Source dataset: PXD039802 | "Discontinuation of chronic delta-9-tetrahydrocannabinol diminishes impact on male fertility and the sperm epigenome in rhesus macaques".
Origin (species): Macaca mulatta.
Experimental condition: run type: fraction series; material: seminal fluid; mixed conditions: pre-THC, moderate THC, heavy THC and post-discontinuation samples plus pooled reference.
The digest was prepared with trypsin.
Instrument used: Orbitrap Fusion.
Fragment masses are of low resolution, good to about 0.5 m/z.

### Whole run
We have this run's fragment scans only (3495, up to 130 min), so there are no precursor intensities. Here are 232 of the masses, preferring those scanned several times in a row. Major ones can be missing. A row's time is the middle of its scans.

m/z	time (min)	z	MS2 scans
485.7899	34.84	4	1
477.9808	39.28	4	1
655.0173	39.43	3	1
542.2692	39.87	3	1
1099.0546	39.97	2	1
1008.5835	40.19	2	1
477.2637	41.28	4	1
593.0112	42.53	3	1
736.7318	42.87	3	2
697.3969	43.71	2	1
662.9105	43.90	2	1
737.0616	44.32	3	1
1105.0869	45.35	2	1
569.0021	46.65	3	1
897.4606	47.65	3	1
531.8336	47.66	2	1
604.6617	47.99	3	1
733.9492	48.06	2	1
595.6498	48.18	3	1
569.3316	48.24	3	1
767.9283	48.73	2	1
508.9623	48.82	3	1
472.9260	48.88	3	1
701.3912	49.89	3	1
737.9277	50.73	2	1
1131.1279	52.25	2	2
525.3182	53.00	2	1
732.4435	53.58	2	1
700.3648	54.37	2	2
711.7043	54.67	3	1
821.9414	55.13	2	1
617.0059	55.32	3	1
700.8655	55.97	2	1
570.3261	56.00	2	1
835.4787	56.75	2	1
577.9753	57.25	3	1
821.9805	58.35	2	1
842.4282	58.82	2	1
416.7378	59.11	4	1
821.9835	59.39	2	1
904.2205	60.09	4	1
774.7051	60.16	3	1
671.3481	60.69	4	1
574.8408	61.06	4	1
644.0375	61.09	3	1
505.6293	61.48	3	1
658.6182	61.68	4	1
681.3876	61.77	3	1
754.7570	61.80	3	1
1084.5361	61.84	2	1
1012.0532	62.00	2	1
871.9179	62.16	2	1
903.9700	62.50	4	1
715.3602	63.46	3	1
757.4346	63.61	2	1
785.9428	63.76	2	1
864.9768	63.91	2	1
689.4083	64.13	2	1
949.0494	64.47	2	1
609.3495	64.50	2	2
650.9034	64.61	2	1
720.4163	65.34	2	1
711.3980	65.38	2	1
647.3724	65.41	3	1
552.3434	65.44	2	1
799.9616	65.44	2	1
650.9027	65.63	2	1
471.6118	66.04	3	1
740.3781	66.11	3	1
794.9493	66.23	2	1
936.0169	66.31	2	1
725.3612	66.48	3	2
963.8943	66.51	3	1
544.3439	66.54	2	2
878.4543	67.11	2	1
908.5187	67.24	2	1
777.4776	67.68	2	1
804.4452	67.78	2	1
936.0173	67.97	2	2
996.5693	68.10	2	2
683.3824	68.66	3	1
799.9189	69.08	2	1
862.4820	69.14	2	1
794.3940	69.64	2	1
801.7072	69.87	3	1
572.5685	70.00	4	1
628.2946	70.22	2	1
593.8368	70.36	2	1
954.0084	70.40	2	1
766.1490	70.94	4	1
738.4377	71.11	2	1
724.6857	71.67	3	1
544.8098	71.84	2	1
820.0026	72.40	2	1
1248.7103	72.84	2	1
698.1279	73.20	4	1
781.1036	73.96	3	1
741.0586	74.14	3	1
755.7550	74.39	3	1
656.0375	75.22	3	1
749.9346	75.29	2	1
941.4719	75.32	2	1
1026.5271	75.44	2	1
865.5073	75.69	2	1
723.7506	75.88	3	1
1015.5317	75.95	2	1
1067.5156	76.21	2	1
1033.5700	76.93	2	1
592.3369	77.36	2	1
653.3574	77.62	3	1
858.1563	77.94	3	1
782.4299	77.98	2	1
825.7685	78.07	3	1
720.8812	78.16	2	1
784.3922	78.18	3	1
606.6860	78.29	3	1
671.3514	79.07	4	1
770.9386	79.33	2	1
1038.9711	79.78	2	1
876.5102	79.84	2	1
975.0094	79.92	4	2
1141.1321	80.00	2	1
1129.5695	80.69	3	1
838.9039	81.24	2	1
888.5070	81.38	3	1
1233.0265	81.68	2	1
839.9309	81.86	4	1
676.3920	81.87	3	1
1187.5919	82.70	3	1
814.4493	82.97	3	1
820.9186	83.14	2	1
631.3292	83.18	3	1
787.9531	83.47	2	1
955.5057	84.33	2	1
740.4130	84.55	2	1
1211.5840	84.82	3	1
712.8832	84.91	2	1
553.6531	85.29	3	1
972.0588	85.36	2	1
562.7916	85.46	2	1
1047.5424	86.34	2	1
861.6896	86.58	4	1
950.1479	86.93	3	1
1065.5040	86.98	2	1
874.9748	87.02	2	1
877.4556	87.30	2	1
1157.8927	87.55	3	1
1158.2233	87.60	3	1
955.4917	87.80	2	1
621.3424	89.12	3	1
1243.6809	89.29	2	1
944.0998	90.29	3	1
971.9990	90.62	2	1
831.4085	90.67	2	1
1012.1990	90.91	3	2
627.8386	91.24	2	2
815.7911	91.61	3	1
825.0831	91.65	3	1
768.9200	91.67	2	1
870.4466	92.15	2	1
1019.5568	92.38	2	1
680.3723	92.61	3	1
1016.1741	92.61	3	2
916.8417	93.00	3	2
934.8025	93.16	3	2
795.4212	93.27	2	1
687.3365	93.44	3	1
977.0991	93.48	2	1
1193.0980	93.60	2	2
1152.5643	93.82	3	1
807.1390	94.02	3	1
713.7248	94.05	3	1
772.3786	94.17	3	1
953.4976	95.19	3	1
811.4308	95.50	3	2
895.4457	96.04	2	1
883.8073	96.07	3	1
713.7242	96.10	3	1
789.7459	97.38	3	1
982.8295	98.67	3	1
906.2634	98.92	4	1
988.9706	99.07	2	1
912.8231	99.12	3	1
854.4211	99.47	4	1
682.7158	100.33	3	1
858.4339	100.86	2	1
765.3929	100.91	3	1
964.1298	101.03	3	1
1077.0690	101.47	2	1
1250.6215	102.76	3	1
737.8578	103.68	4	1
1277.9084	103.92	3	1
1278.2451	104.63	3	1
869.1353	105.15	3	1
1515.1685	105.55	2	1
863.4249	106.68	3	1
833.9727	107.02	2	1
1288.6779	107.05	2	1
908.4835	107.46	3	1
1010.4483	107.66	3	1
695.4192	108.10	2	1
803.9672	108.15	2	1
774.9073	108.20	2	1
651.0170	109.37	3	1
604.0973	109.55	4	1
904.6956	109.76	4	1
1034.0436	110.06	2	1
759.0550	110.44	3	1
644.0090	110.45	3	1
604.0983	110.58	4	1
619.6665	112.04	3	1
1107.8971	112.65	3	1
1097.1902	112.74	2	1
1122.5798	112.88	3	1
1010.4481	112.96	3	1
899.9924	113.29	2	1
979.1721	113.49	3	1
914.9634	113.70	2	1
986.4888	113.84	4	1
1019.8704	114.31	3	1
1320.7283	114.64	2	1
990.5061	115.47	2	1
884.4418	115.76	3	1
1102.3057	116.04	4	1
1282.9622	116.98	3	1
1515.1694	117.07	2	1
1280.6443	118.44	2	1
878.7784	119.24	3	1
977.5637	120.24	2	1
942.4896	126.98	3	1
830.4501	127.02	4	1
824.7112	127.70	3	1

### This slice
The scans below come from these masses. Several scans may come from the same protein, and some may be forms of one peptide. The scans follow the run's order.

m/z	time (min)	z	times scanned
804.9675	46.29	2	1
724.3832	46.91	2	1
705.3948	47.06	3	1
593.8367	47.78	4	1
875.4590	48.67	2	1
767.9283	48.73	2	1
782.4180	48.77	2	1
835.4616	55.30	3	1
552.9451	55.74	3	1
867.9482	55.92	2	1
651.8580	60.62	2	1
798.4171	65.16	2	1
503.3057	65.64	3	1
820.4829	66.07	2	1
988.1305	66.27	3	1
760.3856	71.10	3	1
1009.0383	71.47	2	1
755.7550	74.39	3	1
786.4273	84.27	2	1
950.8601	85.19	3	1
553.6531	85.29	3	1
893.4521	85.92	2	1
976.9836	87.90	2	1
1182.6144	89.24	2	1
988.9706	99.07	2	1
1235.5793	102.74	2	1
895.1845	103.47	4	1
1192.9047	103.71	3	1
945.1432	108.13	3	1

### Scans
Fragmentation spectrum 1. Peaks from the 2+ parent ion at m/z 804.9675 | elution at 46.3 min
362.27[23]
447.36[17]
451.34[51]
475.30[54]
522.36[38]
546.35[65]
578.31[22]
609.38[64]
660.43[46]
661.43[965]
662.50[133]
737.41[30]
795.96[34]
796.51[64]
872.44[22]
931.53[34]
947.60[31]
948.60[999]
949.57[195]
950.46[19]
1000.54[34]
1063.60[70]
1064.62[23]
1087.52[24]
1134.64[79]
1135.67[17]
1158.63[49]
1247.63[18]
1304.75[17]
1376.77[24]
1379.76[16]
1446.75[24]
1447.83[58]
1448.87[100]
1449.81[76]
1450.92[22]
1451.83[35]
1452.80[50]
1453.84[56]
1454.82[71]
Leading candidate: (+304.21)-GIADPNQSAK(+304.21) - confident, 99%
Ions assigned: 451.34 -> y1, 522.36 -> y2, 609.38 -> y3, 737.41 -> y4, 948.60 -> y6, 1063.60 -> y7, 1134.64 -> y8, 362.27 -> b1, 475.30 -> b2, 546.35 -> b3, 661.43 -> b4, 872.44 -> b6, 1000.54 -> b7, 1087.52 -> b8, 1158.63 -> b9, 931.53 -> y6-NH3, 447.36 -> a2, 795.96 -> prec-H2O^2, 662.50 -> b4 iso1, 949.57 -> y6 iso1, 1064.62 -> y7 iso1, 1135.67 -> y8 iso1

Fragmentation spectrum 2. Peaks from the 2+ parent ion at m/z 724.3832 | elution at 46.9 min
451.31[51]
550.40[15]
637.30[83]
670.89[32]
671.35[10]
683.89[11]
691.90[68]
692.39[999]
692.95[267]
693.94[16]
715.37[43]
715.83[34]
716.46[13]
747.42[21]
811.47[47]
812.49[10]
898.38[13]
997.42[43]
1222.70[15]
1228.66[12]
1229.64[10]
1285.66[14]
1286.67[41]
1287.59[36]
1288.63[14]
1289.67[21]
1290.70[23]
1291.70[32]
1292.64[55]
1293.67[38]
Leading candidate: (+304.21)-GC(+57.02)DM(+15.99)NVK(+304.21) - probable, 90%
Ions assigned: 451.31 -> y1, 550.40 -> y2, 811.47 -> y4, 637.30 -> b3, 898.38 -> b5, 997.42 -> b6, 715.37 -> prec-H2O^2, 812.49 -> y4 iso1

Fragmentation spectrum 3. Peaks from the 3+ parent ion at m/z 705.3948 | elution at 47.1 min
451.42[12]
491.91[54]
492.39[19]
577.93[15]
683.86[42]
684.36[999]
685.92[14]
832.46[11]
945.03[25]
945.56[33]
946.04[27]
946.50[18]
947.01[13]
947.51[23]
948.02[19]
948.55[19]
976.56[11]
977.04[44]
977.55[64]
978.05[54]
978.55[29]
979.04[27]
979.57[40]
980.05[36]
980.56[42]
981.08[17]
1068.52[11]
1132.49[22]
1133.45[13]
Leading candidate: (+304.21)-SEYM(+15.99)EGDVK(+304.21)K(+304.21) - probable, 90%
Ions assigned: 491.91 -> y3^2, 684.36 -> b3, 1132.49 -> b7, 1133.45 -> b7 iso1

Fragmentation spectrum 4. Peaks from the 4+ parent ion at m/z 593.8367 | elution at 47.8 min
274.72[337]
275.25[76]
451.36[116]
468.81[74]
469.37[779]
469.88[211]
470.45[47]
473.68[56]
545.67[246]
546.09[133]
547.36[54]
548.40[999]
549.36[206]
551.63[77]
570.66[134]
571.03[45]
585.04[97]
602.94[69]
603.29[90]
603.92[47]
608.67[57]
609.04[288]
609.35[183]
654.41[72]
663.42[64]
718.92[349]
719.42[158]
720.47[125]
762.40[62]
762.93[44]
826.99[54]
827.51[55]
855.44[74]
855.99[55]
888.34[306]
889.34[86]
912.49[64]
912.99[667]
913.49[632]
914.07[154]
Leading candidate: (+304.21)-K(+304.21)TVPGDTESEGDPK(+304.21) - confident, 99%
Ions assigned: 451.36 -> y1, 548.40 -> y2, 274.72 -> y2^2, 663.42 -> y3, 468.81 -> y6^2, 469.37 -> b3^2, 654.41 -> b7^2, 762.40 -> b9^2, 826.99 -> b10^2, 855.44 -> b11^2, 912.99 -> b12^2, 549.36 -> y2 iso1

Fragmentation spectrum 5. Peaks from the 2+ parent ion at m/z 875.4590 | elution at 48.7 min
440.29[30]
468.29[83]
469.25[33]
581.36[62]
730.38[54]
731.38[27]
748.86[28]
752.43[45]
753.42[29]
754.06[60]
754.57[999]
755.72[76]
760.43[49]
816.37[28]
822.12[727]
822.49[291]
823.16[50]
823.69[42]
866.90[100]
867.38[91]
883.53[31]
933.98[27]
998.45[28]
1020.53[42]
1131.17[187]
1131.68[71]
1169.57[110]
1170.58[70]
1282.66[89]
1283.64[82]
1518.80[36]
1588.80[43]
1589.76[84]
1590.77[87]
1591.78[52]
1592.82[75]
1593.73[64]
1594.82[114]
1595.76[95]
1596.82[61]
Leading candidate: (+304.21)-YIGNMHGNEVVGR - probable, 90%
Ions assigned: 730.38 -> y7, 867.38 -> y8, 998.45 -> y9, 1169.57 -> y11, 1282.66 -> y12, 468.29 -> b1, 581.36 -> b2, 752.43 -> b4, 883.53 -> b5, 1020.53 -> b6, 1518.80 -> b11, 440.29 -> a1, 469.25 -> b1 iso1, 731.38 -> y7 iso1, 1170.58 -> y11 iso1, 1283.64 -> y12 iso1

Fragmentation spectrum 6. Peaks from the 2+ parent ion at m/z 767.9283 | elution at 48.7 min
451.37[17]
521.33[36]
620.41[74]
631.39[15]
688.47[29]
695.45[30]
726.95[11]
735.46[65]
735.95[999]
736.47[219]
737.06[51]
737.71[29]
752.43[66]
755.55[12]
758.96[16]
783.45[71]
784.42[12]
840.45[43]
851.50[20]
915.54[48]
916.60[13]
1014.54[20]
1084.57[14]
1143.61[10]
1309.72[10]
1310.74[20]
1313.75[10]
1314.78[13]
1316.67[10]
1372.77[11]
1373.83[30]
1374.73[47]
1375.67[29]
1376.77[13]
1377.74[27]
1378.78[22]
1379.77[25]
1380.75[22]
Leading candidate: (+304.21)-SEVYGPM(+15.99)K(+304.21) - confident, 99%
Ions assigned: 451.37 -> y1, 695.45 -> y3, 752.43 -> y4, 915.54 -> y5, 1014.54 -> y6, 521.33 -> b2, 620.41 -> b3, 783.45 -> b4, 840.45 -> b5, 1084.57 -> b7, 735.46 -> y4-NH3, 784.42 -> b4 iso1, 916.60 -> y5 iso1

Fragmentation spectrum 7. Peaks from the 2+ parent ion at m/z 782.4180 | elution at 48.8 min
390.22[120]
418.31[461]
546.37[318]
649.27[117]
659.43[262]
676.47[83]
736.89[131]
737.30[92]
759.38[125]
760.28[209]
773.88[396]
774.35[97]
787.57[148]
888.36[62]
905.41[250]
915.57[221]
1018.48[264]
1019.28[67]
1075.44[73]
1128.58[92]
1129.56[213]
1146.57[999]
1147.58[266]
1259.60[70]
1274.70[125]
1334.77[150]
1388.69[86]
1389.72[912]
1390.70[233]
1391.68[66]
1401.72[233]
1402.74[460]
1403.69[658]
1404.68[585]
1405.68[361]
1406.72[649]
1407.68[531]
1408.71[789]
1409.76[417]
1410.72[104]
Leading candidate: (+304.21)-IQLQQC(+57.02)AQDR - confident, 99%
Ions assigned: 649.27 -> y5, 905.41 -> y7, 1018.48 -> y8, 1146.57 -> y9, 546.37 -> b2, 659.43 -> b3, 787.57 -> b4, 915.57 -> b5, 1075.44 -> b6, 1274.70 -> b8, 1389.72 -> b9, 760.28 -> y6-NH3, 888.36 -> y7-NH3, 390.22 -> a1, 418.31 -> b1 or y3, 759.38 -> y6-H2O or a4, 1128.58 -> b7-H2O or y9-H2O, 1129.56 -> y9-NH3 or b7-NH3, 773.88 -> prec-H2O^2, 1147.58 -> y9 iso1, 1390.70 -> b9 iso1

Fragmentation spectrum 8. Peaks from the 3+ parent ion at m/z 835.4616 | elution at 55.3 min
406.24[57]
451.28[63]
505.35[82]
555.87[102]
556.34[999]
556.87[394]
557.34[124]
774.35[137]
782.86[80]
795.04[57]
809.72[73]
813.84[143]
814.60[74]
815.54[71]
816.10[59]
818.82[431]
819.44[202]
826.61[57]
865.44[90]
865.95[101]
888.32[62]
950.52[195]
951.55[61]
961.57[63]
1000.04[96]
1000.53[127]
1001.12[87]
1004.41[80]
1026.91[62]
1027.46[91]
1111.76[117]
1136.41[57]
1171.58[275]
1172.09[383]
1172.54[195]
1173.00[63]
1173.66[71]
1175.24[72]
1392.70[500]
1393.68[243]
Leading candidate: (+304.21)-TVPGDTESEGDPK(+304.21)MK(+304.21) via the M+1 peak - confident, 99%
Ions assigned: 451.28 -> y1, 1111.76 -> y4, 556.34 -> y4^2, 865.95 -> y10^2, 1000.04 -> y13^2, 406.24 -> b1, 505.35 -> b2, 774.35 -> b5, 1004.41 -> b7, 1392.70 -> b11, 961.57 -> b13^2, 1027.46 -> b14^2, 1393.68 -> b11 iso1

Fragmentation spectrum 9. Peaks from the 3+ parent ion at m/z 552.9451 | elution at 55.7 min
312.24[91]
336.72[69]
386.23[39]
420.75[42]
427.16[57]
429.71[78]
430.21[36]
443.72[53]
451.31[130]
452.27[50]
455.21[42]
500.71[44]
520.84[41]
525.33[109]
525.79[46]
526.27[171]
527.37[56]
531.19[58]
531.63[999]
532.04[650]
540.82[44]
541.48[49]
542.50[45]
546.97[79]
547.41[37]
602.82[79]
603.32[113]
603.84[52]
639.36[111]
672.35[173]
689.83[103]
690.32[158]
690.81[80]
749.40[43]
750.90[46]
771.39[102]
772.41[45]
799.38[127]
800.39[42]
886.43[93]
Leading candidate: (+304.21)-GYM(+15.99)VSC(+57.02)LVDHR - confident, 99%
Ions assigned: 312.24 -> y2, 427.16 -> y3, 526.27 -> y4, 639.36 -> y5, 799.38 -> y6, 886.43 -> y7, 443.72 -> y7^2, 525.33 -> b2, 672.35 -> b3, 771.39 -> b4, 429.71 -> b5^2, 420.75 -> b5-H2O^2, 500.71 -> b6-H2O^2, 527.37 -> y4 iso1, 772.41 -> b4 iso1, 800.39 -> y6 iso1

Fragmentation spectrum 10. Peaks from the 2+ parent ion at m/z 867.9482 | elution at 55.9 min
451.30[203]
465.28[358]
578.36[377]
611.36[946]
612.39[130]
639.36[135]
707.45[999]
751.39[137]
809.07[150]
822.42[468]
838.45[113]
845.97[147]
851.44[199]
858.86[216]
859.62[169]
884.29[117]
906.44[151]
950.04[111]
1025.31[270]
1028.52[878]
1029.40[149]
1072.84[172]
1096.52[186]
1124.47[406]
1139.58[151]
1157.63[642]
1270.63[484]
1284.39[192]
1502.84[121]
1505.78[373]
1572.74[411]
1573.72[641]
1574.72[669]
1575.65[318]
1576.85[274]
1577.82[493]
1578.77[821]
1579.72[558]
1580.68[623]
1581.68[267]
Leading candidate: (+304.21)-C(+57.02)IEGTC(+57.02)VC(+57.02)K(+304.21) - confident, 99%
Ions assigned: 451.30 -> y1, 611.36 -> y2, 1028.52 -> y6, 1157.63 -> y7, 1270.63 -> y8, 465.28 -> b1, 578.36 -> b2, 707.45 -> b3, 1124.47 -> b7, 1139.58 -> y7-H2O, 1096.52 -> a7, 858.86 -> prec-H2O^2, 612.39 -> y2 iso1, 1029.40 -> y6 iso1

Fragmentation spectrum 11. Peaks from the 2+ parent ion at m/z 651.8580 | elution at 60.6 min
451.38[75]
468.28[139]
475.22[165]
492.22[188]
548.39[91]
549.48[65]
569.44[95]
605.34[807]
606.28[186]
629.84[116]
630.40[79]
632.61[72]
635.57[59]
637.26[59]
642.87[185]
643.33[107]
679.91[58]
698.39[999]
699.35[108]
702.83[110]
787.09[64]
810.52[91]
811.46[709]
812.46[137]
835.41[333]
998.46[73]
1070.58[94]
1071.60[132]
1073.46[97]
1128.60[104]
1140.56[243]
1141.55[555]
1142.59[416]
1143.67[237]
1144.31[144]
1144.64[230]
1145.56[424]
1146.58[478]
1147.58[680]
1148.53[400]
Leading candidate: (+304.21)-YTELPYGR - confident, 99%
Ions assigned: 492.22 -> y4, 605.34 -> y5, 835.41 -> y7, 468.28 -> b1, 569.44 -> b2, 698.39 -> b3, 811.46 -> b4, 1071.60 -> b6, 1128.60 -> b7, 475.22 -> y4-NH3, 642.87 -> prec-H2O^2, 606.28 -> y5 iso1, 699.35 -> b3 iso1, 812.46 -> b4 iso1

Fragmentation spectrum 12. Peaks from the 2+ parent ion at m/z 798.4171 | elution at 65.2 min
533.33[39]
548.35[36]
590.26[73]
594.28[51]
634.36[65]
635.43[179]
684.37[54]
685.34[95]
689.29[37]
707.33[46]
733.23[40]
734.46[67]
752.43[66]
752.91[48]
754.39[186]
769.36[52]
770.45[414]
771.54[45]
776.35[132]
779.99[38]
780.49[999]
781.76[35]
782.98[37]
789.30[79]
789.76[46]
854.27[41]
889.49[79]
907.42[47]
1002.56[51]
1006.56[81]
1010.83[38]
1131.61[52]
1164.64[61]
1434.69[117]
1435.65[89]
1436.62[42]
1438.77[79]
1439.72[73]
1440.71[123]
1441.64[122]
Leading candidate: (+304.21)-C(+57.02)ELSIVGTPC(+57.02)R - confident, 99%
Ions assigned: 533.33 -> y4, 590.26 -> y5, 1002.56 -> y9, 1131.61 -> y10, 594.28 -> b2, 707.33 -> b3, 907.42 -> b5, 1006.56 -> b6, 1164.64 -> b8, 776.35 -> b4-H2O

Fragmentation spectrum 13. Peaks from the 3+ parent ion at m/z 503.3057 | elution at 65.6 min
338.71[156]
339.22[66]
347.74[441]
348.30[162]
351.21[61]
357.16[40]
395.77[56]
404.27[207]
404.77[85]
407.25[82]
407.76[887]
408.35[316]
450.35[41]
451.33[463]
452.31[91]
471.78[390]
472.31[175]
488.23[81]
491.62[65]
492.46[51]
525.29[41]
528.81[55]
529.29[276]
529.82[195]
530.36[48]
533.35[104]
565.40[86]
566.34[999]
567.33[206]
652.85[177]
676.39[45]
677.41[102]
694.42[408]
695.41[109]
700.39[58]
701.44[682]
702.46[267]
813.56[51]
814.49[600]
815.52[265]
Leading candidate: (+304.21)-LDPALQDK(+304.21) - confident, 99%
Ions assigned: 451.33 -> y1, 566.34 -> y2, 694.42 -> y3, 347.74 -> y3^2, 404.27 -> y4^2, 488.23 -> y6^2, 533.35 -> b2, 701.44 -> b4, 351.21 -> b4^2, 814.49 -> b5, 407.76 -> b5^2, 471.78 -> b6^2, 529.29 -> b7^2, 676.39 -> y3-H2O, 677.41 -> y3-NH3, 452.31 -> y1 iso1, 567.33 -> y2 iso1, 695.41 -> y3 iso1, 702.46 -> b4 iso1, 815.52 -> b5 iso1

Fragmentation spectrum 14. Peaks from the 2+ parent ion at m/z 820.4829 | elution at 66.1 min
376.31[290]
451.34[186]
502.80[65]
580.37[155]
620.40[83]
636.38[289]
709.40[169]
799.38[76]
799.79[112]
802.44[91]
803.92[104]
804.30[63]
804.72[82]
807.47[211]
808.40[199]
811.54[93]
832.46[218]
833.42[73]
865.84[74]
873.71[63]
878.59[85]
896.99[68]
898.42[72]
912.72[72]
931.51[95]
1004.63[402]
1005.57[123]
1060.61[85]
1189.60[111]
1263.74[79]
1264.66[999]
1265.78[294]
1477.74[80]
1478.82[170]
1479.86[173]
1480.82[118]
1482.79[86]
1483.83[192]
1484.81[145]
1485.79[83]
Leading candidate: (+304.21)-APYPVVEEK(+304.21) - confident, 99%
Ions assigned: 451.34 -> y1, 580.37 -> y2, 709.40 -> y3, 1004.63 -> y6, 502.80 -> y6^2, 1264.66 -> y8, 376.31 -> b1, 636.38 -> b3, 832.46 -> b5, 931.51 -> b6, 1060.61 -> b7, 1189.60 -> b8, 811.54 -> prec-H2O^2, 833.42 -> b5 iso1, 1005.57 -> y6 iso1, 1265.78 -> y8 iso1

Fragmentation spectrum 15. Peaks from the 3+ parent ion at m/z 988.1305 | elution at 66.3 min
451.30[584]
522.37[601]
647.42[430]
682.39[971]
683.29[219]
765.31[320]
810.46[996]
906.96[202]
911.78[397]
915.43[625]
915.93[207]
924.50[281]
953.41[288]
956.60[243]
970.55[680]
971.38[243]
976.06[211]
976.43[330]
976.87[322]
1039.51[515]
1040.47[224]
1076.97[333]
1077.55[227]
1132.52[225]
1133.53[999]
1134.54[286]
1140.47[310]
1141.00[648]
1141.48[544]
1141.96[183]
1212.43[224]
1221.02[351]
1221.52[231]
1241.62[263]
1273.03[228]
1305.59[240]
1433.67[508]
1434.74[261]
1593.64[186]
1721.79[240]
Leading candidate: (+304.21)-LGTAYC(+57.02)YN(+0.98)GQC(+57.02)QTTDNQC(+57.02)AK(+304.21) - probable, 85%; or (+304.21)-LGTAYC(+57.02)YNGQ(+0.98)C(+57.02)QTTDNQC(+57.02)AK(+304.21) - unlikely, 10%
The fragments leave the site open.
Ions assigned for the first candidate: 451.30 -> y1, 522.37 -> y2, 682.39 -> y3, 924.50 -> y5, 1039.51 -> y6, 1140.47 -> y7, 1241.62 -> y8, 765.31 -> y10^2, 915.43 -> y13^2, 1273.03 -> y19^2, 647.42 -> b4, 970.55 -> b6, 1133.53 -> b7, 1305.59 -> b9, 1433.67 -> b10, 1593.64 -> b11, 1721.79 -> b12, 911.78 -> b13^2, 1141.00 -> b17^2, 1221.02 -> b18^2, 953.41 -> b14-H2O^2, 810.46 -> y4 or b5, 1076.97 -> y15^2 or b16^2, 683.29 -> y3 iso1, 971.38 -> b6 iso1, 1040.47 -> y6 iso1, 1134.54 -> b7 iso1, 1434.74 -> b10 iso1

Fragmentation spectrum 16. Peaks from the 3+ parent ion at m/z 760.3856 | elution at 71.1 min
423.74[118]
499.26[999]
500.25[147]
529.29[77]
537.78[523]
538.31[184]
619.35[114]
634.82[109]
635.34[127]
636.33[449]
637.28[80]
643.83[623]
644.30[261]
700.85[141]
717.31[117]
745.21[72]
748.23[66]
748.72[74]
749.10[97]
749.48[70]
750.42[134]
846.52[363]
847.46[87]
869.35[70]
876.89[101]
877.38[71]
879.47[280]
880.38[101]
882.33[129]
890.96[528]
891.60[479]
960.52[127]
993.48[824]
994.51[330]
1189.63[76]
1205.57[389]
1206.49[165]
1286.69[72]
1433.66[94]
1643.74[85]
Leading candidate: (+304.21)-QWMENPN(+0.98)NNPIHPNLR - likely, 75%; or (+304.21)-QWMENPNN(+0.98)NPIHPNLR - unlikely, 20%
The fragments leave the site open.
Ions assigned for the first candidate: 499.26 -> y4, 636.33 -> y5, 749.48 -> y6, 846.52 -> y7, 423.74 -> y7^2, 960.52 -> y8, 537.78 -> y9^2, 1189.63 -> y10, 1286.69 -> y11, 643.83 -> y11^2, 700.85 -> y12^2, 619.35 -> b2, 750.42 -> b3, 879.47 -> b4, 993.48 -> b5, 1205.57 -> b7, 1433.66 -> b9, 717.31 -> b9^2, 1643.74 -> b11, 890.96 -> b12^2, 882.33 -> b12-H2O^2 or b12-NH3^2, 500.25 -> y4 iso1, 637.28 -> y5 iso1, 847.46 -> y7 iso1, 880.38 -> b4 iso1, 994.51 -> b5 iso1, 1206.49 -> b7 iso1

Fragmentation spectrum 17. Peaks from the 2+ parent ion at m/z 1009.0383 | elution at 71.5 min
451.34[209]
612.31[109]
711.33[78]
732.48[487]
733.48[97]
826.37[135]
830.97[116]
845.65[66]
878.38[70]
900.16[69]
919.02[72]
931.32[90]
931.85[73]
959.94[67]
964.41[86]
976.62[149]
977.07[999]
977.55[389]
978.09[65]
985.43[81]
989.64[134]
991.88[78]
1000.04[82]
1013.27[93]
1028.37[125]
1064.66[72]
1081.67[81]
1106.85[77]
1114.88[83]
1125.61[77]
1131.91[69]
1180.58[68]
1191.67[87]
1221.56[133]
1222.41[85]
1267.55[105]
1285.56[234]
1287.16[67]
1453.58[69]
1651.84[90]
Leading candidate: (+304.21)-C(+57.02)VM(+15.99)DSDGSIPALK(+304.21) - confident, 99%
Ions assigned: 451.34 -> y1, 732.48 -> y4, 845.65 -> y5, 989.64 -> y7, 1191.67 -> y9, 711.33 -> b3, 826.37 -> b4, 1028.37 -> b6, 1285.56 -> b9, 1453.58 -> b11, 1267.55 -> b9-H2O, 1000.04 -> prec-H2O^2, 733.48 -> y4 iso1

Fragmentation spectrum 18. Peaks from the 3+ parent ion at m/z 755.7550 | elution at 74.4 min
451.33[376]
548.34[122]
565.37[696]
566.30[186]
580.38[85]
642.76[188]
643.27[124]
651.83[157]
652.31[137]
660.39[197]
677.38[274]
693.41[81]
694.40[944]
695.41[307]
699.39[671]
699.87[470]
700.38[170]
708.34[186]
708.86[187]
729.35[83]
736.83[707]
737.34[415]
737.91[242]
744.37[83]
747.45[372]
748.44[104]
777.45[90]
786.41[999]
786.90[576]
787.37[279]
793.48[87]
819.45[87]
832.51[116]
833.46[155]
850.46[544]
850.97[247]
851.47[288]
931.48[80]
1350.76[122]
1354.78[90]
Leading candidate: (+304.21)-QVQSPPMETLGVENK(+304.21) - confident, 99%
Ions assigned: 451.33 -> y1, 565.37 -> y2, 694.40 -> y3, 793.48 -> y4, 850.46 -> y5, 660.39 -> b3, 747.45 -> b4, 651.83 -> b9^2, 708.86 -> b10^2, 736.83 -> b11^2, 786.41 -> b12^2, 850.97 -> b13^2, 548.34 -> y2-NH3, 677.38 -> y3-NH3, 832.51 -> y5-H2O, 833.46 -> y5-NH3, 729.35 -> b4-H2O, 642.76 -> b9-H2O^2, 699.39 -> b10-H2O^2, 777.45 -> b12-H2O^2, 566.30 -> y2 iso1, 695.41 -> y3 iso1, 748.44 -> b4 iso1

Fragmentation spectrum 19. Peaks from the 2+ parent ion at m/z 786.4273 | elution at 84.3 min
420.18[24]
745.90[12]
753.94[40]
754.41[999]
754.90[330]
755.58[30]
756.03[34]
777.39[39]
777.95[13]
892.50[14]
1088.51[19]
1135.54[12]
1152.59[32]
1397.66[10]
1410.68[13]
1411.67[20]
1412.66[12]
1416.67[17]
Leading candidate: (+304.21)-DLM(+15.99)VLNEVYR - probable, 90%
Ions assigned: 1152.59 -> y9, 1397.66 -> b9, 777.39 -> prec-H2O^2

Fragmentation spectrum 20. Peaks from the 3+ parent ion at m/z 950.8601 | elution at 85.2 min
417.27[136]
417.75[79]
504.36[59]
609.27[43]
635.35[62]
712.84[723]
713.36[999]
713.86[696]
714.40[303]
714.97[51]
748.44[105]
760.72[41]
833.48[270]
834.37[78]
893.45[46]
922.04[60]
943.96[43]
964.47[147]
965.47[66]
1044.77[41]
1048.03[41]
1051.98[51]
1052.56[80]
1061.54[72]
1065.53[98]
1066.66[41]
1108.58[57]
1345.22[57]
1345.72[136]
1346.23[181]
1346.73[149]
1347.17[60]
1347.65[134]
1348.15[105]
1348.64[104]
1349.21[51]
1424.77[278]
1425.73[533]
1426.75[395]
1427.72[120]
Leading candidate: (+304.21)-AQMITDTPITQEGVLDPERK(+304.21) - probable, 90%
Ions assigned: 833.48 -> y4, 417.27 -> y4^2, 1061.54 -> y6, 609.27 -> y8^2, 1346.73 -> y9, 893.45 -> y13^2, 943.96 -> y14^2, 1052.56 -> y16^2, 1108.58 -> y17^2, 504.36 -> b2, 635.35 -> b3, 748.44 -> b4, 964.47 -> b6, 1065.53 -> b7, 834.37 -> y4 iso1, 965.47 -> b6 iso1, 1066.66 -> b7 iso1

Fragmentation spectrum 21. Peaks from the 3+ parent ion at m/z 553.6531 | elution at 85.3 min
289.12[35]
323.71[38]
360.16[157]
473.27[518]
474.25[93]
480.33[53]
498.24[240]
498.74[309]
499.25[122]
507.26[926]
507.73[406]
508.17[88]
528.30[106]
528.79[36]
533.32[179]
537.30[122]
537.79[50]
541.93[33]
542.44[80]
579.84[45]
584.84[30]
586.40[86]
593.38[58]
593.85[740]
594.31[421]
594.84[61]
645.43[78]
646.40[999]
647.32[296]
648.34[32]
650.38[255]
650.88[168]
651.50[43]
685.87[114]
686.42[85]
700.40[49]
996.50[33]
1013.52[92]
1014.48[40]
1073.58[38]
Leading candidate: (+304.21)-DLLPDTNIIANR - confident, 99%
Ions assigned: 289.12 -> y2, 360.16 -> y3, 473.27 -> y4, 586.40 -> y5, 700.40 -> y6, 1013.52 -> y9, 507.26 -> y9^2, 533.32 -> b2, 646.40 -> b3, 323.71 -> b3^2, 480.33 -> b6^2, 1073.58 -> b7, 537.30 -> b7^2, 593.85 -> b8^2, 650.38 -> b9^2, 685.87 -> b10^2, 996.50 -> y9-NH3, 498.24 -> y9-H2O^2, 528.30 -> b7-H2O^2, 584.84 -> b8-H2O^2, 474.25 -> y4 iso1, 647.32 -> b3 iso1, 1014.48 -> y9 iso1

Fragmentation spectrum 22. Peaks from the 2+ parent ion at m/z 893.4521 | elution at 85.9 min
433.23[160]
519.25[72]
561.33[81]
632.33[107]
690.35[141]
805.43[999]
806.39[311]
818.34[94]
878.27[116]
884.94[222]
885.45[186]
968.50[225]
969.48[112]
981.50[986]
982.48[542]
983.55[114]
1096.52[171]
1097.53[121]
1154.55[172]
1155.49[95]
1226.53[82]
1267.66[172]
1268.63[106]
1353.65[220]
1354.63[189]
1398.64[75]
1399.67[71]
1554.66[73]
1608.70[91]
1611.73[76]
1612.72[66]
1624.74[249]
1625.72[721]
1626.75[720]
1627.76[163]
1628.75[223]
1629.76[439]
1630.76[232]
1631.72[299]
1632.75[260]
Leading candidate: (+304.21)-QQEDYWLMNVR - confident, 99%
Ions assigned: 519.25 -> y4, 632.33 -> y5, 818.34 -> y6, 981.50 -> y7, 1096.52 -> y8, 1353.65 -> y10, 433.23 -> b1, 561.33 -> b2, 690.35 -> b3, 805.43 -> b4, 968.50 -> b5, 1154.55 -> b6, 1267.66 -> b7, 1398.64 -> b8, 1611.73 -> b10, 806.39 -> b4 iso1, 969.48 -> b5 iso1, 982.48 -> y7 iso1, 1097.53 -> y8 iso1, 1155.49 -> b6 iso1, 1268.63 -> b7 iso1, 1354.63 -> y10 iso1, 1399.67 -> b8 iso1, 1612.72 -> b10 iso1

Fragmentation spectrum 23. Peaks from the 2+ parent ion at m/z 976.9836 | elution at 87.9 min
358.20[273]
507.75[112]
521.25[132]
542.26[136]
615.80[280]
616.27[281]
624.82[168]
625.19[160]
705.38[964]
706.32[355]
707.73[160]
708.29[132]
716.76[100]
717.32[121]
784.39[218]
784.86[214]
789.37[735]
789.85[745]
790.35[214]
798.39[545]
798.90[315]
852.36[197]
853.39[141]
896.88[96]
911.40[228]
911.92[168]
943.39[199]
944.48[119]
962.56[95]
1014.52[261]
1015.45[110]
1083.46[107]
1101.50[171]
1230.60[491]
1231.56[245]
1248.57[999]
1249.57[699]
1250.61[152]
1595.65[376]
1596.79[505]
Leading candidate: (+304.21)-GNHC(+57.02)GIASFPSYPEI - confident, 99%
Ions assigned: 358.20 -> y3, 521.25 -> y4, 705.38 -> y6, 852.36 -> y7, 943.39 -> b6, 1014.52 -> b7, 507.75 -> b7^2, 1101.50 -> b8, 1248.57 -> b9, 624.82 -> b9^2, 1595.65 -> b12, 798.39 -> b12^2, 911.40 -> b14^2, 1083.46 -> b8-H2O, 1230.60 -> b9-H2O, 706.32 -> y6 iso1, 944.48 -> b6 iso1, 1015.45 -> b7 iso1, 1249.57 -> b9 iso1

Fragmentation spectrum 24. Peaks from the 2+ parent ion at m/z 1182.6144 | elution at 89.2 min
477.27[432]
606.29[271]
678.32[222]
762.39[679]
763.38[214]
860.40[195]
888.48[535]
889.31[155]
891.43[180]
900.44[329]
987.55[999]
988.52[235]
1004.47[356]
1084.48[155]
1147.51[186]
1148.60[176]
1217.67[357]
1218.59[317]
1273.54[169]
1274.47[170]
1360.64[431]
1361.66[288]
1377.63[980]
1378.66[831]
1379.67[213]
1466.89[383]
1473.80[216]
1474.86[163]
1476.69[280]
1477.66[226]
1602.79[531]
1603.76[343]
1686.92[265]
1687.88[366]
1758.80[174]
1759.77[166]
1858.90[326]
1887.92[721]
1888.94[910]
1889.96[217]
Leading candidate: (+304.21)-GDSGGPLVC(+57.02)GGVLEGVVTSGSR - probable, 90%
Ions assigned: 606.29 -> y6, 762.39 -> y8, 891.43 -> y9, 1004.47 -> y10, 1217.67 -> y13, 1377.63 -> y14, 1476.69 -> y15, 1686.92 -> y17, 1887.92 -> y20, 477.27 -> b2, 678.32 -> b5, 888.48 -> b7, 987.55 -> b8, 1147.51 -> b9, 1360.64 -> b12, 1473.80 -> b13, 1602.79 -> b14, 1758.80 -> b16, 860.40 -> a7, 763.38 -> y8 iso1, 889.31 -> b7 iso1, 988.52 -> b8 iso1, 1218.59 -> y13 iso1, 1361.66 -> b12 iso1, 1378.66 -> y14 iso1, 1474.86 -> b13 iso1, 1477.66 -> y15 iso1, 1603.76 -> b14 iso1, 1759.77 -> b16 iso1, 1888.94 -> y20 iso1

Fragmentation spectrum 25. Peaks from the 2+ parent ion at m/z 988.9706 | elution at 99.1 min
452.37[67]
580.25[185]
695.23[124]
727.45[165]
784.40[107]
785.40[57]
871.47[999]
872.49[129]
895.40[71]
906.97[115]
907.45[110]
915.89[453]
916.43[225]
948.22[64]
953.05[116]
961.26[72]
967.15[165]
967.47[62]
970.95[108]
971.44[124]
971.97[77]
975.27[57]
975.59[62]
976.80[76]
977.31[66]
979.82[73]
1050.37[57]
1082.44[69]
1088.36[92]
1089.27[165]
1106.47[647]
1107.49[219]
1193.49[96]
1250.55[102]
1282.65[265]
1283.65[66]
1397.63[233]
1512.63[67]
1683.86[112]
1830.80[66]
Leading candidate: (+304.21)-FQFGSPGGSIDDGNFQ - confident, 99%
Ions assigned: 695.23 -> y6, 895.40 -> y8, 1106.47 -> y11, 1193.49 -> y12, 1250.55 -> y13, 1397.63 -> y14, 452.37 -> b1, 727.45 -> b3, 784.40 -> b4, 871.47 -> b5, 1082.44 -> b8, 1282.65 -> b10, 1512.63 -> b12, 1683.86 -> b14, 1830.80 -> b15, 1088.36 -> y11-H2O, 580.25 -> y5 or b2, 979.82 -> prec-H2O^2, 785.40 -> b4 iso1, 872.49 -> b5 iso1, 1107.49 -> y11 iso1, 1283.65 -> b10 iso1

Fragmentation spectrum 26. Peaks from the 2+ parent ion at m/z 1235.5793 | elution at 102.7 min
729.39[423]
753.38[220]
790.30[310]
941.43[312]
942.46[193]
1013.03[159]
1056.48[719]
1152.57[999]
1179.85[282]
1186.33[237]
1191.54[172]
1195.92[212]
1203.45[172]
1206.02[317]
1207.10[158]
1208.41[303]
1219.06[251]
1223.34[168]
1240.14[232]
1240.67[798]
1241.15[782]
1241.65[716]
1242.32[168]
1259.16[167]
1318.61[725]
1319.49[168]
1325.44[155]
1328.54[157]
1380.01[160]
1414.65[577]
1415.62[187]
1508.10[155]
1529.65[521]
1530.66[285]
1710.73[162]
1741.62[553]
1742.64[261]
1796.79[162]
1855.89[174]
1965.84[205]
Leading candidate: no reliable match

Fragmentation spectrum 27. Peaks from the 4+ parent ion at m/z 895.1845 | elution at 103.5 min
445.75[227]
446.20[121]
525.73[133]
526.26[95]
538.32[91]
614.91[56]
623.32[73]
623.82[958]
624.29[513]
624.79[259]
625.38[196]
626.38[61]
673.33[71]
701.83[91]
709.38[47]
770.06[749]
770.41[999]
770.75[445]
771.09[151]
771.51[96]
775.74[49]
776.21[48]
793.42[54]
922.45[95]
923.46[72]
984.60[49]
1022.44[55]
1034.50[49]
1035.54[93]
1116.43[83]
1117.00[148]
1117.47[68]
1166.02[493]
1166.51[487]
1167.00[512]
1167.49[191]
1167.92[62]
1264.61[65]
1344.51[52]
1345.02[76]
Leading candidate: (+304.21)-GFAGDGILC(+57.02)SDIDEC(+57.02)EMGVPVC(+57.02)PPASSK(+304.21) via the M+1 peak - probable, 90%
Ions assigned: 538.32 -> y2, 793.42 -> y5, 445.75 -> y6^2, 525.73 -> y7^2, 623.82 -> y9^2, 673.33 -> y10^2, 701.83 -> y11^2, 922.45 -> b7, 1035.54 -> b8, 1022.44 -> b16^2, 1116.43 -> b18^2, 1166.02 -> b19^2, 923.46 -> b7 iso1

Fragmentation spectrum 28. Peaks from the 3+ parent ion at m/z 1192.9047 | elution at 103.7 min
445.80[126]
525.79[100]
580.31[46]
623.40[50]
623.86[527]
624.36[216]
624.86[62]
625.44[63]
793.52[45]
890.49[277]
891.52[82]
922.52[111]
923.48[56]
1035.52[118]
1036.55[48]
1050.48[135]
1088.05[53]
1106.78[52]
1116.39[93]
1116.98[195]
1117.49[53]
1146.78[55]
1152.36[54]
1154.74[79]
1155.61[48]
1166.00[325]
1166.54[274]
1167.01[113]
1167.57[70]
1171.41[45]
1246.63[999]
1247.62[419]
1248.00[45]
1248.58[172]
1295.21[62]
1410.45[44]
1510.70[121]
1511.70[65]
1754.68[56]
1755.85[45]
Leading candidate: (+304.21)-GFAGDGILC(+57.02)SDIDEC(+57.02)EMGVPVC(+57.02)PPASSK(+304.21) - probable, 90%
Ions assigned: 793.52 -> y5, 890.49 -> y6, 445.80 -> y6^2, 1050.48 -> y7, 525.79 -> y7^2, 1246.63 -> y9, 623.86 -> y9^2, 580.31 -> b3, 922.52 -> b7, 1035.52 -> b8, 1510.70 -> b12, 1754.68 -> b14, 1088.05 -> b17^2, 1116.98 -> b18^2, 1166.00 -> b19^2, 891.52 -> y6 iso1, 923.48 -> b7 iso1, 1036.55 -> b8 iso1, 1247.62 -> y9 iso1, 1511.70 -> b12 iso1, 1755.85 -> b14 iso1

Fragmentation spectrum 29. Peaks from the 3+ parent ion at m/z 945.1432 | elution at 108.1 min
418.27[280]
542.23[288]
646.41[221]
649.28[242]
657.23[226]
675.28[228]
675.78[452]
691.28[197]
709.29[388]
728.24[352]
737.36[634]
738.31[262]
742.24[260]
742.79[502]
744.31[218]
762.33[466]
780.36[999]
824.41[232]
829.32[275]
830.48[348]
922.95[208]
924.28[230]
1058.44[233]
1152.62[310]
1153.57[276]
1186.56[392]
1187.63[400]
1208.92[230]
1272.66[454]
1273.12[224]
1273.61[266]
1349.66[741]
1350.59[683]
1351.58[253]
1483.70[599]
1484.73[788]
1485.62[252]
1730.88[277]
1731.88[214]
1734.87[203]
Leading candidate: (+304.21)-LPEADDIQYPSMLLLTADHDDR via the M+1 peak - possible, 45%; or (+304.21)-LPEADDIQ(+0.98)YPSMLLLTADHDDR - unlikely, 10%
Either deamidation, or the instrument picked a heavier isotope.
Ions assigned for the first candidate: 542.23 -> y4, 657.23 -> y5, 728.24 -> y6, 829.32 -> y7, 1483.70 -> y13, 742.79 -> y13^2, 418.27 -> b1, 830.48 -> b5, 1058.44 -> b7, 1186.56 -> b8, 1349.66 -> b9, 675.28 -> b9^2, 1350.59 -> b9 iso1

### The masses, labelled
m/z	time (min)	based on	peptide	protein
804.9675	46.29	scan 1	(+304.21)-GIADPNQSAK(+304.21)	ADAM7
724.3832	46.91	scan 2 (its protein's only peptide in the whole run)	(+304.21)-GC(+57.02)DM(+15.99)NVK(+304.21)	SPACA5 (rests on one peptide)
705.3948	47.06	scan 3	(+304.21)-SEYM(+15.99)EGDVK(+304.21)K(+304.21)	ANPEP
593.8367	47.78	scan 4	(+304.21)-K(+304.21)TVPGDTESEGDPK(+304.21)	ADAM7
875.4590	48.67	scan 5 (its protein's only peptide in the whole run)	(+304.21)-YIGNMHGNEVVGR	CPD (rests on one peptide)
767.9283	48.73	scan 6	(+304.21)-SEVYGPM(+15.99)K(+304.21)	ANPEP
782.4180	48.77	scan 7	(+304.21)-IQLQQC(+57.02)AQDR	LYPD3
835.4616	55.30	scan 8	(+304.21)-TVPGDTESEGDPK(+304.21)MK(+304.21) via the M+1 peak	ADAM7
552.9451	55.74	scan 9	(+304.21)-GYM(+15.99)VSC(+57.02)LVDHR	GLG1
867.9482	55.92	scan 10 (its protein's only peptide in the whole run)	(+304.21)-C(+57.02)IEGTC(+57.02)VC(+57.02)K(+304.21)	CFI (rests on one peptide)
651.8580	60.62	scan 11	(+304.21)-YTELPYGR	CTSS
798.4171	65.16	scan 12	(+304.21)-C(+57.02)ELSIVGTPC(+57.02)R	ADAM18
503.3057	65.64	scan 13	(+304.21)-LDPALQDK(+304.21)	GLG1
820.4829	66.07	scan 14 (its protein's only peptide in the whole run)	(+304.21)-APYPVVEEK(+304.21)	F-box/WD repeat-containing protein 9 (G7NLA8) (rests on one peptide)
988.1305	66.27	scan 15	(+304.21)-LGTAYC(+57.02)YN(+0.98)GQC(+57.02)QTTDNQC(+57.02)AK(+304.21) (site uncertain)	ADAM18
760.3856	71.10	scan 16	(+304.21)-QWMENPN(+0.98)NNPIHPNLR (site uncertain)	ANPEP
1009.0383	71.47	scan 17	(+304.21)-C(+57.02)VM(+15.99)DSDGSIPALK(+304.21)	ADAM7
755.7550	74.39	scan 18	(+304.21)-QVQSPPMETLGVENK(+304.21)	ADAM7
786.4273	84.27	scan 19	(+304.21)-DLM(+15.99)VLNEVYR	ANPEP
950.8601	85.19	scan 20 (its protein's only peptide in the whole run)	(+304.21)-AQMITDTPITQEGVLDPERK(+304.21)	Outer dense fiber of sperm tails 4 (G7NIP7) (rests on one peptide)
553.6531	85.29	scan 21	(+304.21)-DLLPDTNIIANR	ADAM7
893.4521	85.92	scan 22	(+304.21)-QQEDYWLMNVR	ANPEP
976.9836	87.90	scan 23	(+304.21)-GNHC(+57.02)GIASFPSYPEI	CTSS
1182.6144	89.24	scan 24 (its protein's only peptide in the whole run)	(+304.21)-GDSGGPLVC(+57.02)GGVLEGVVTSGSR	CFD (rests on one peptide)
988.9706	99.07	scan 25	(+304.21)-FQFGSPGGSIDDGNFQ	ADAM18
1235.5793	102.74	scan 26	unlabelled	-
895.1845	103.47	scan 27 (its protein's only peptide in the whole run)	(+304.21)-GFAGDGILC(+57.02)SDIDEC(+57.02)EMGVPVC(+57.02)PPASSK(+304.21) via the M+1 peak	EGF (rests on one peptide)
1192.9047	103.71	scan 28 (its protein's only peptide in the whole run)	(+304.21)-GFAGDGILC(+57.02)SDIDEC(+57.02)EMGVPVC(+57.02)PPASSK(+304.21)	EGF (rests on one peptide)
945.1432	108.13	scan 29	(+304.21)-LPEADDIQYPSMLLLTADHDDR via the M+1 peak (only a guess)	PREP, if the peptide is right

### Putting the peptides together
- Scans 1, 4, 8, 17, 18 and 21: 6 peptides of ADAM metallopeptidase domain 7 (ADAM7, A0A5K1VF20). These scans cover residues 178-193, 321-332, 357-369, 700-714 and 767-776 of its 776 residues.
- Scans 3, 6, 16, 19 and 22: 5 peptides of Aminopeptidase (ANPEP, F6VKN1). These scans cover residues 197-206, 432-441, 595-605, 711-718 and 777-792 of its 966 residues.
- Scans 9 and 13: 2 peptides of Golgi apparatus protein 1 (GLG1, A0A1D5Q1M7). These scans cover residues 207-217 and 640-647 of its 1212 residues.
- Scans 11 and 23: 2 peptides of Cathepsin K (CTSS, F7B4I9). These scans cover residues 227-234 and 340-354 of its 354 residues.
- Scans 12, 15 and 25: 3 peptides of ADAM metallopeptidase domain 18 (ADAM18, F7H3F8). These scans cover residues 441-451, 485-504 and 655-670 of its 739 residues.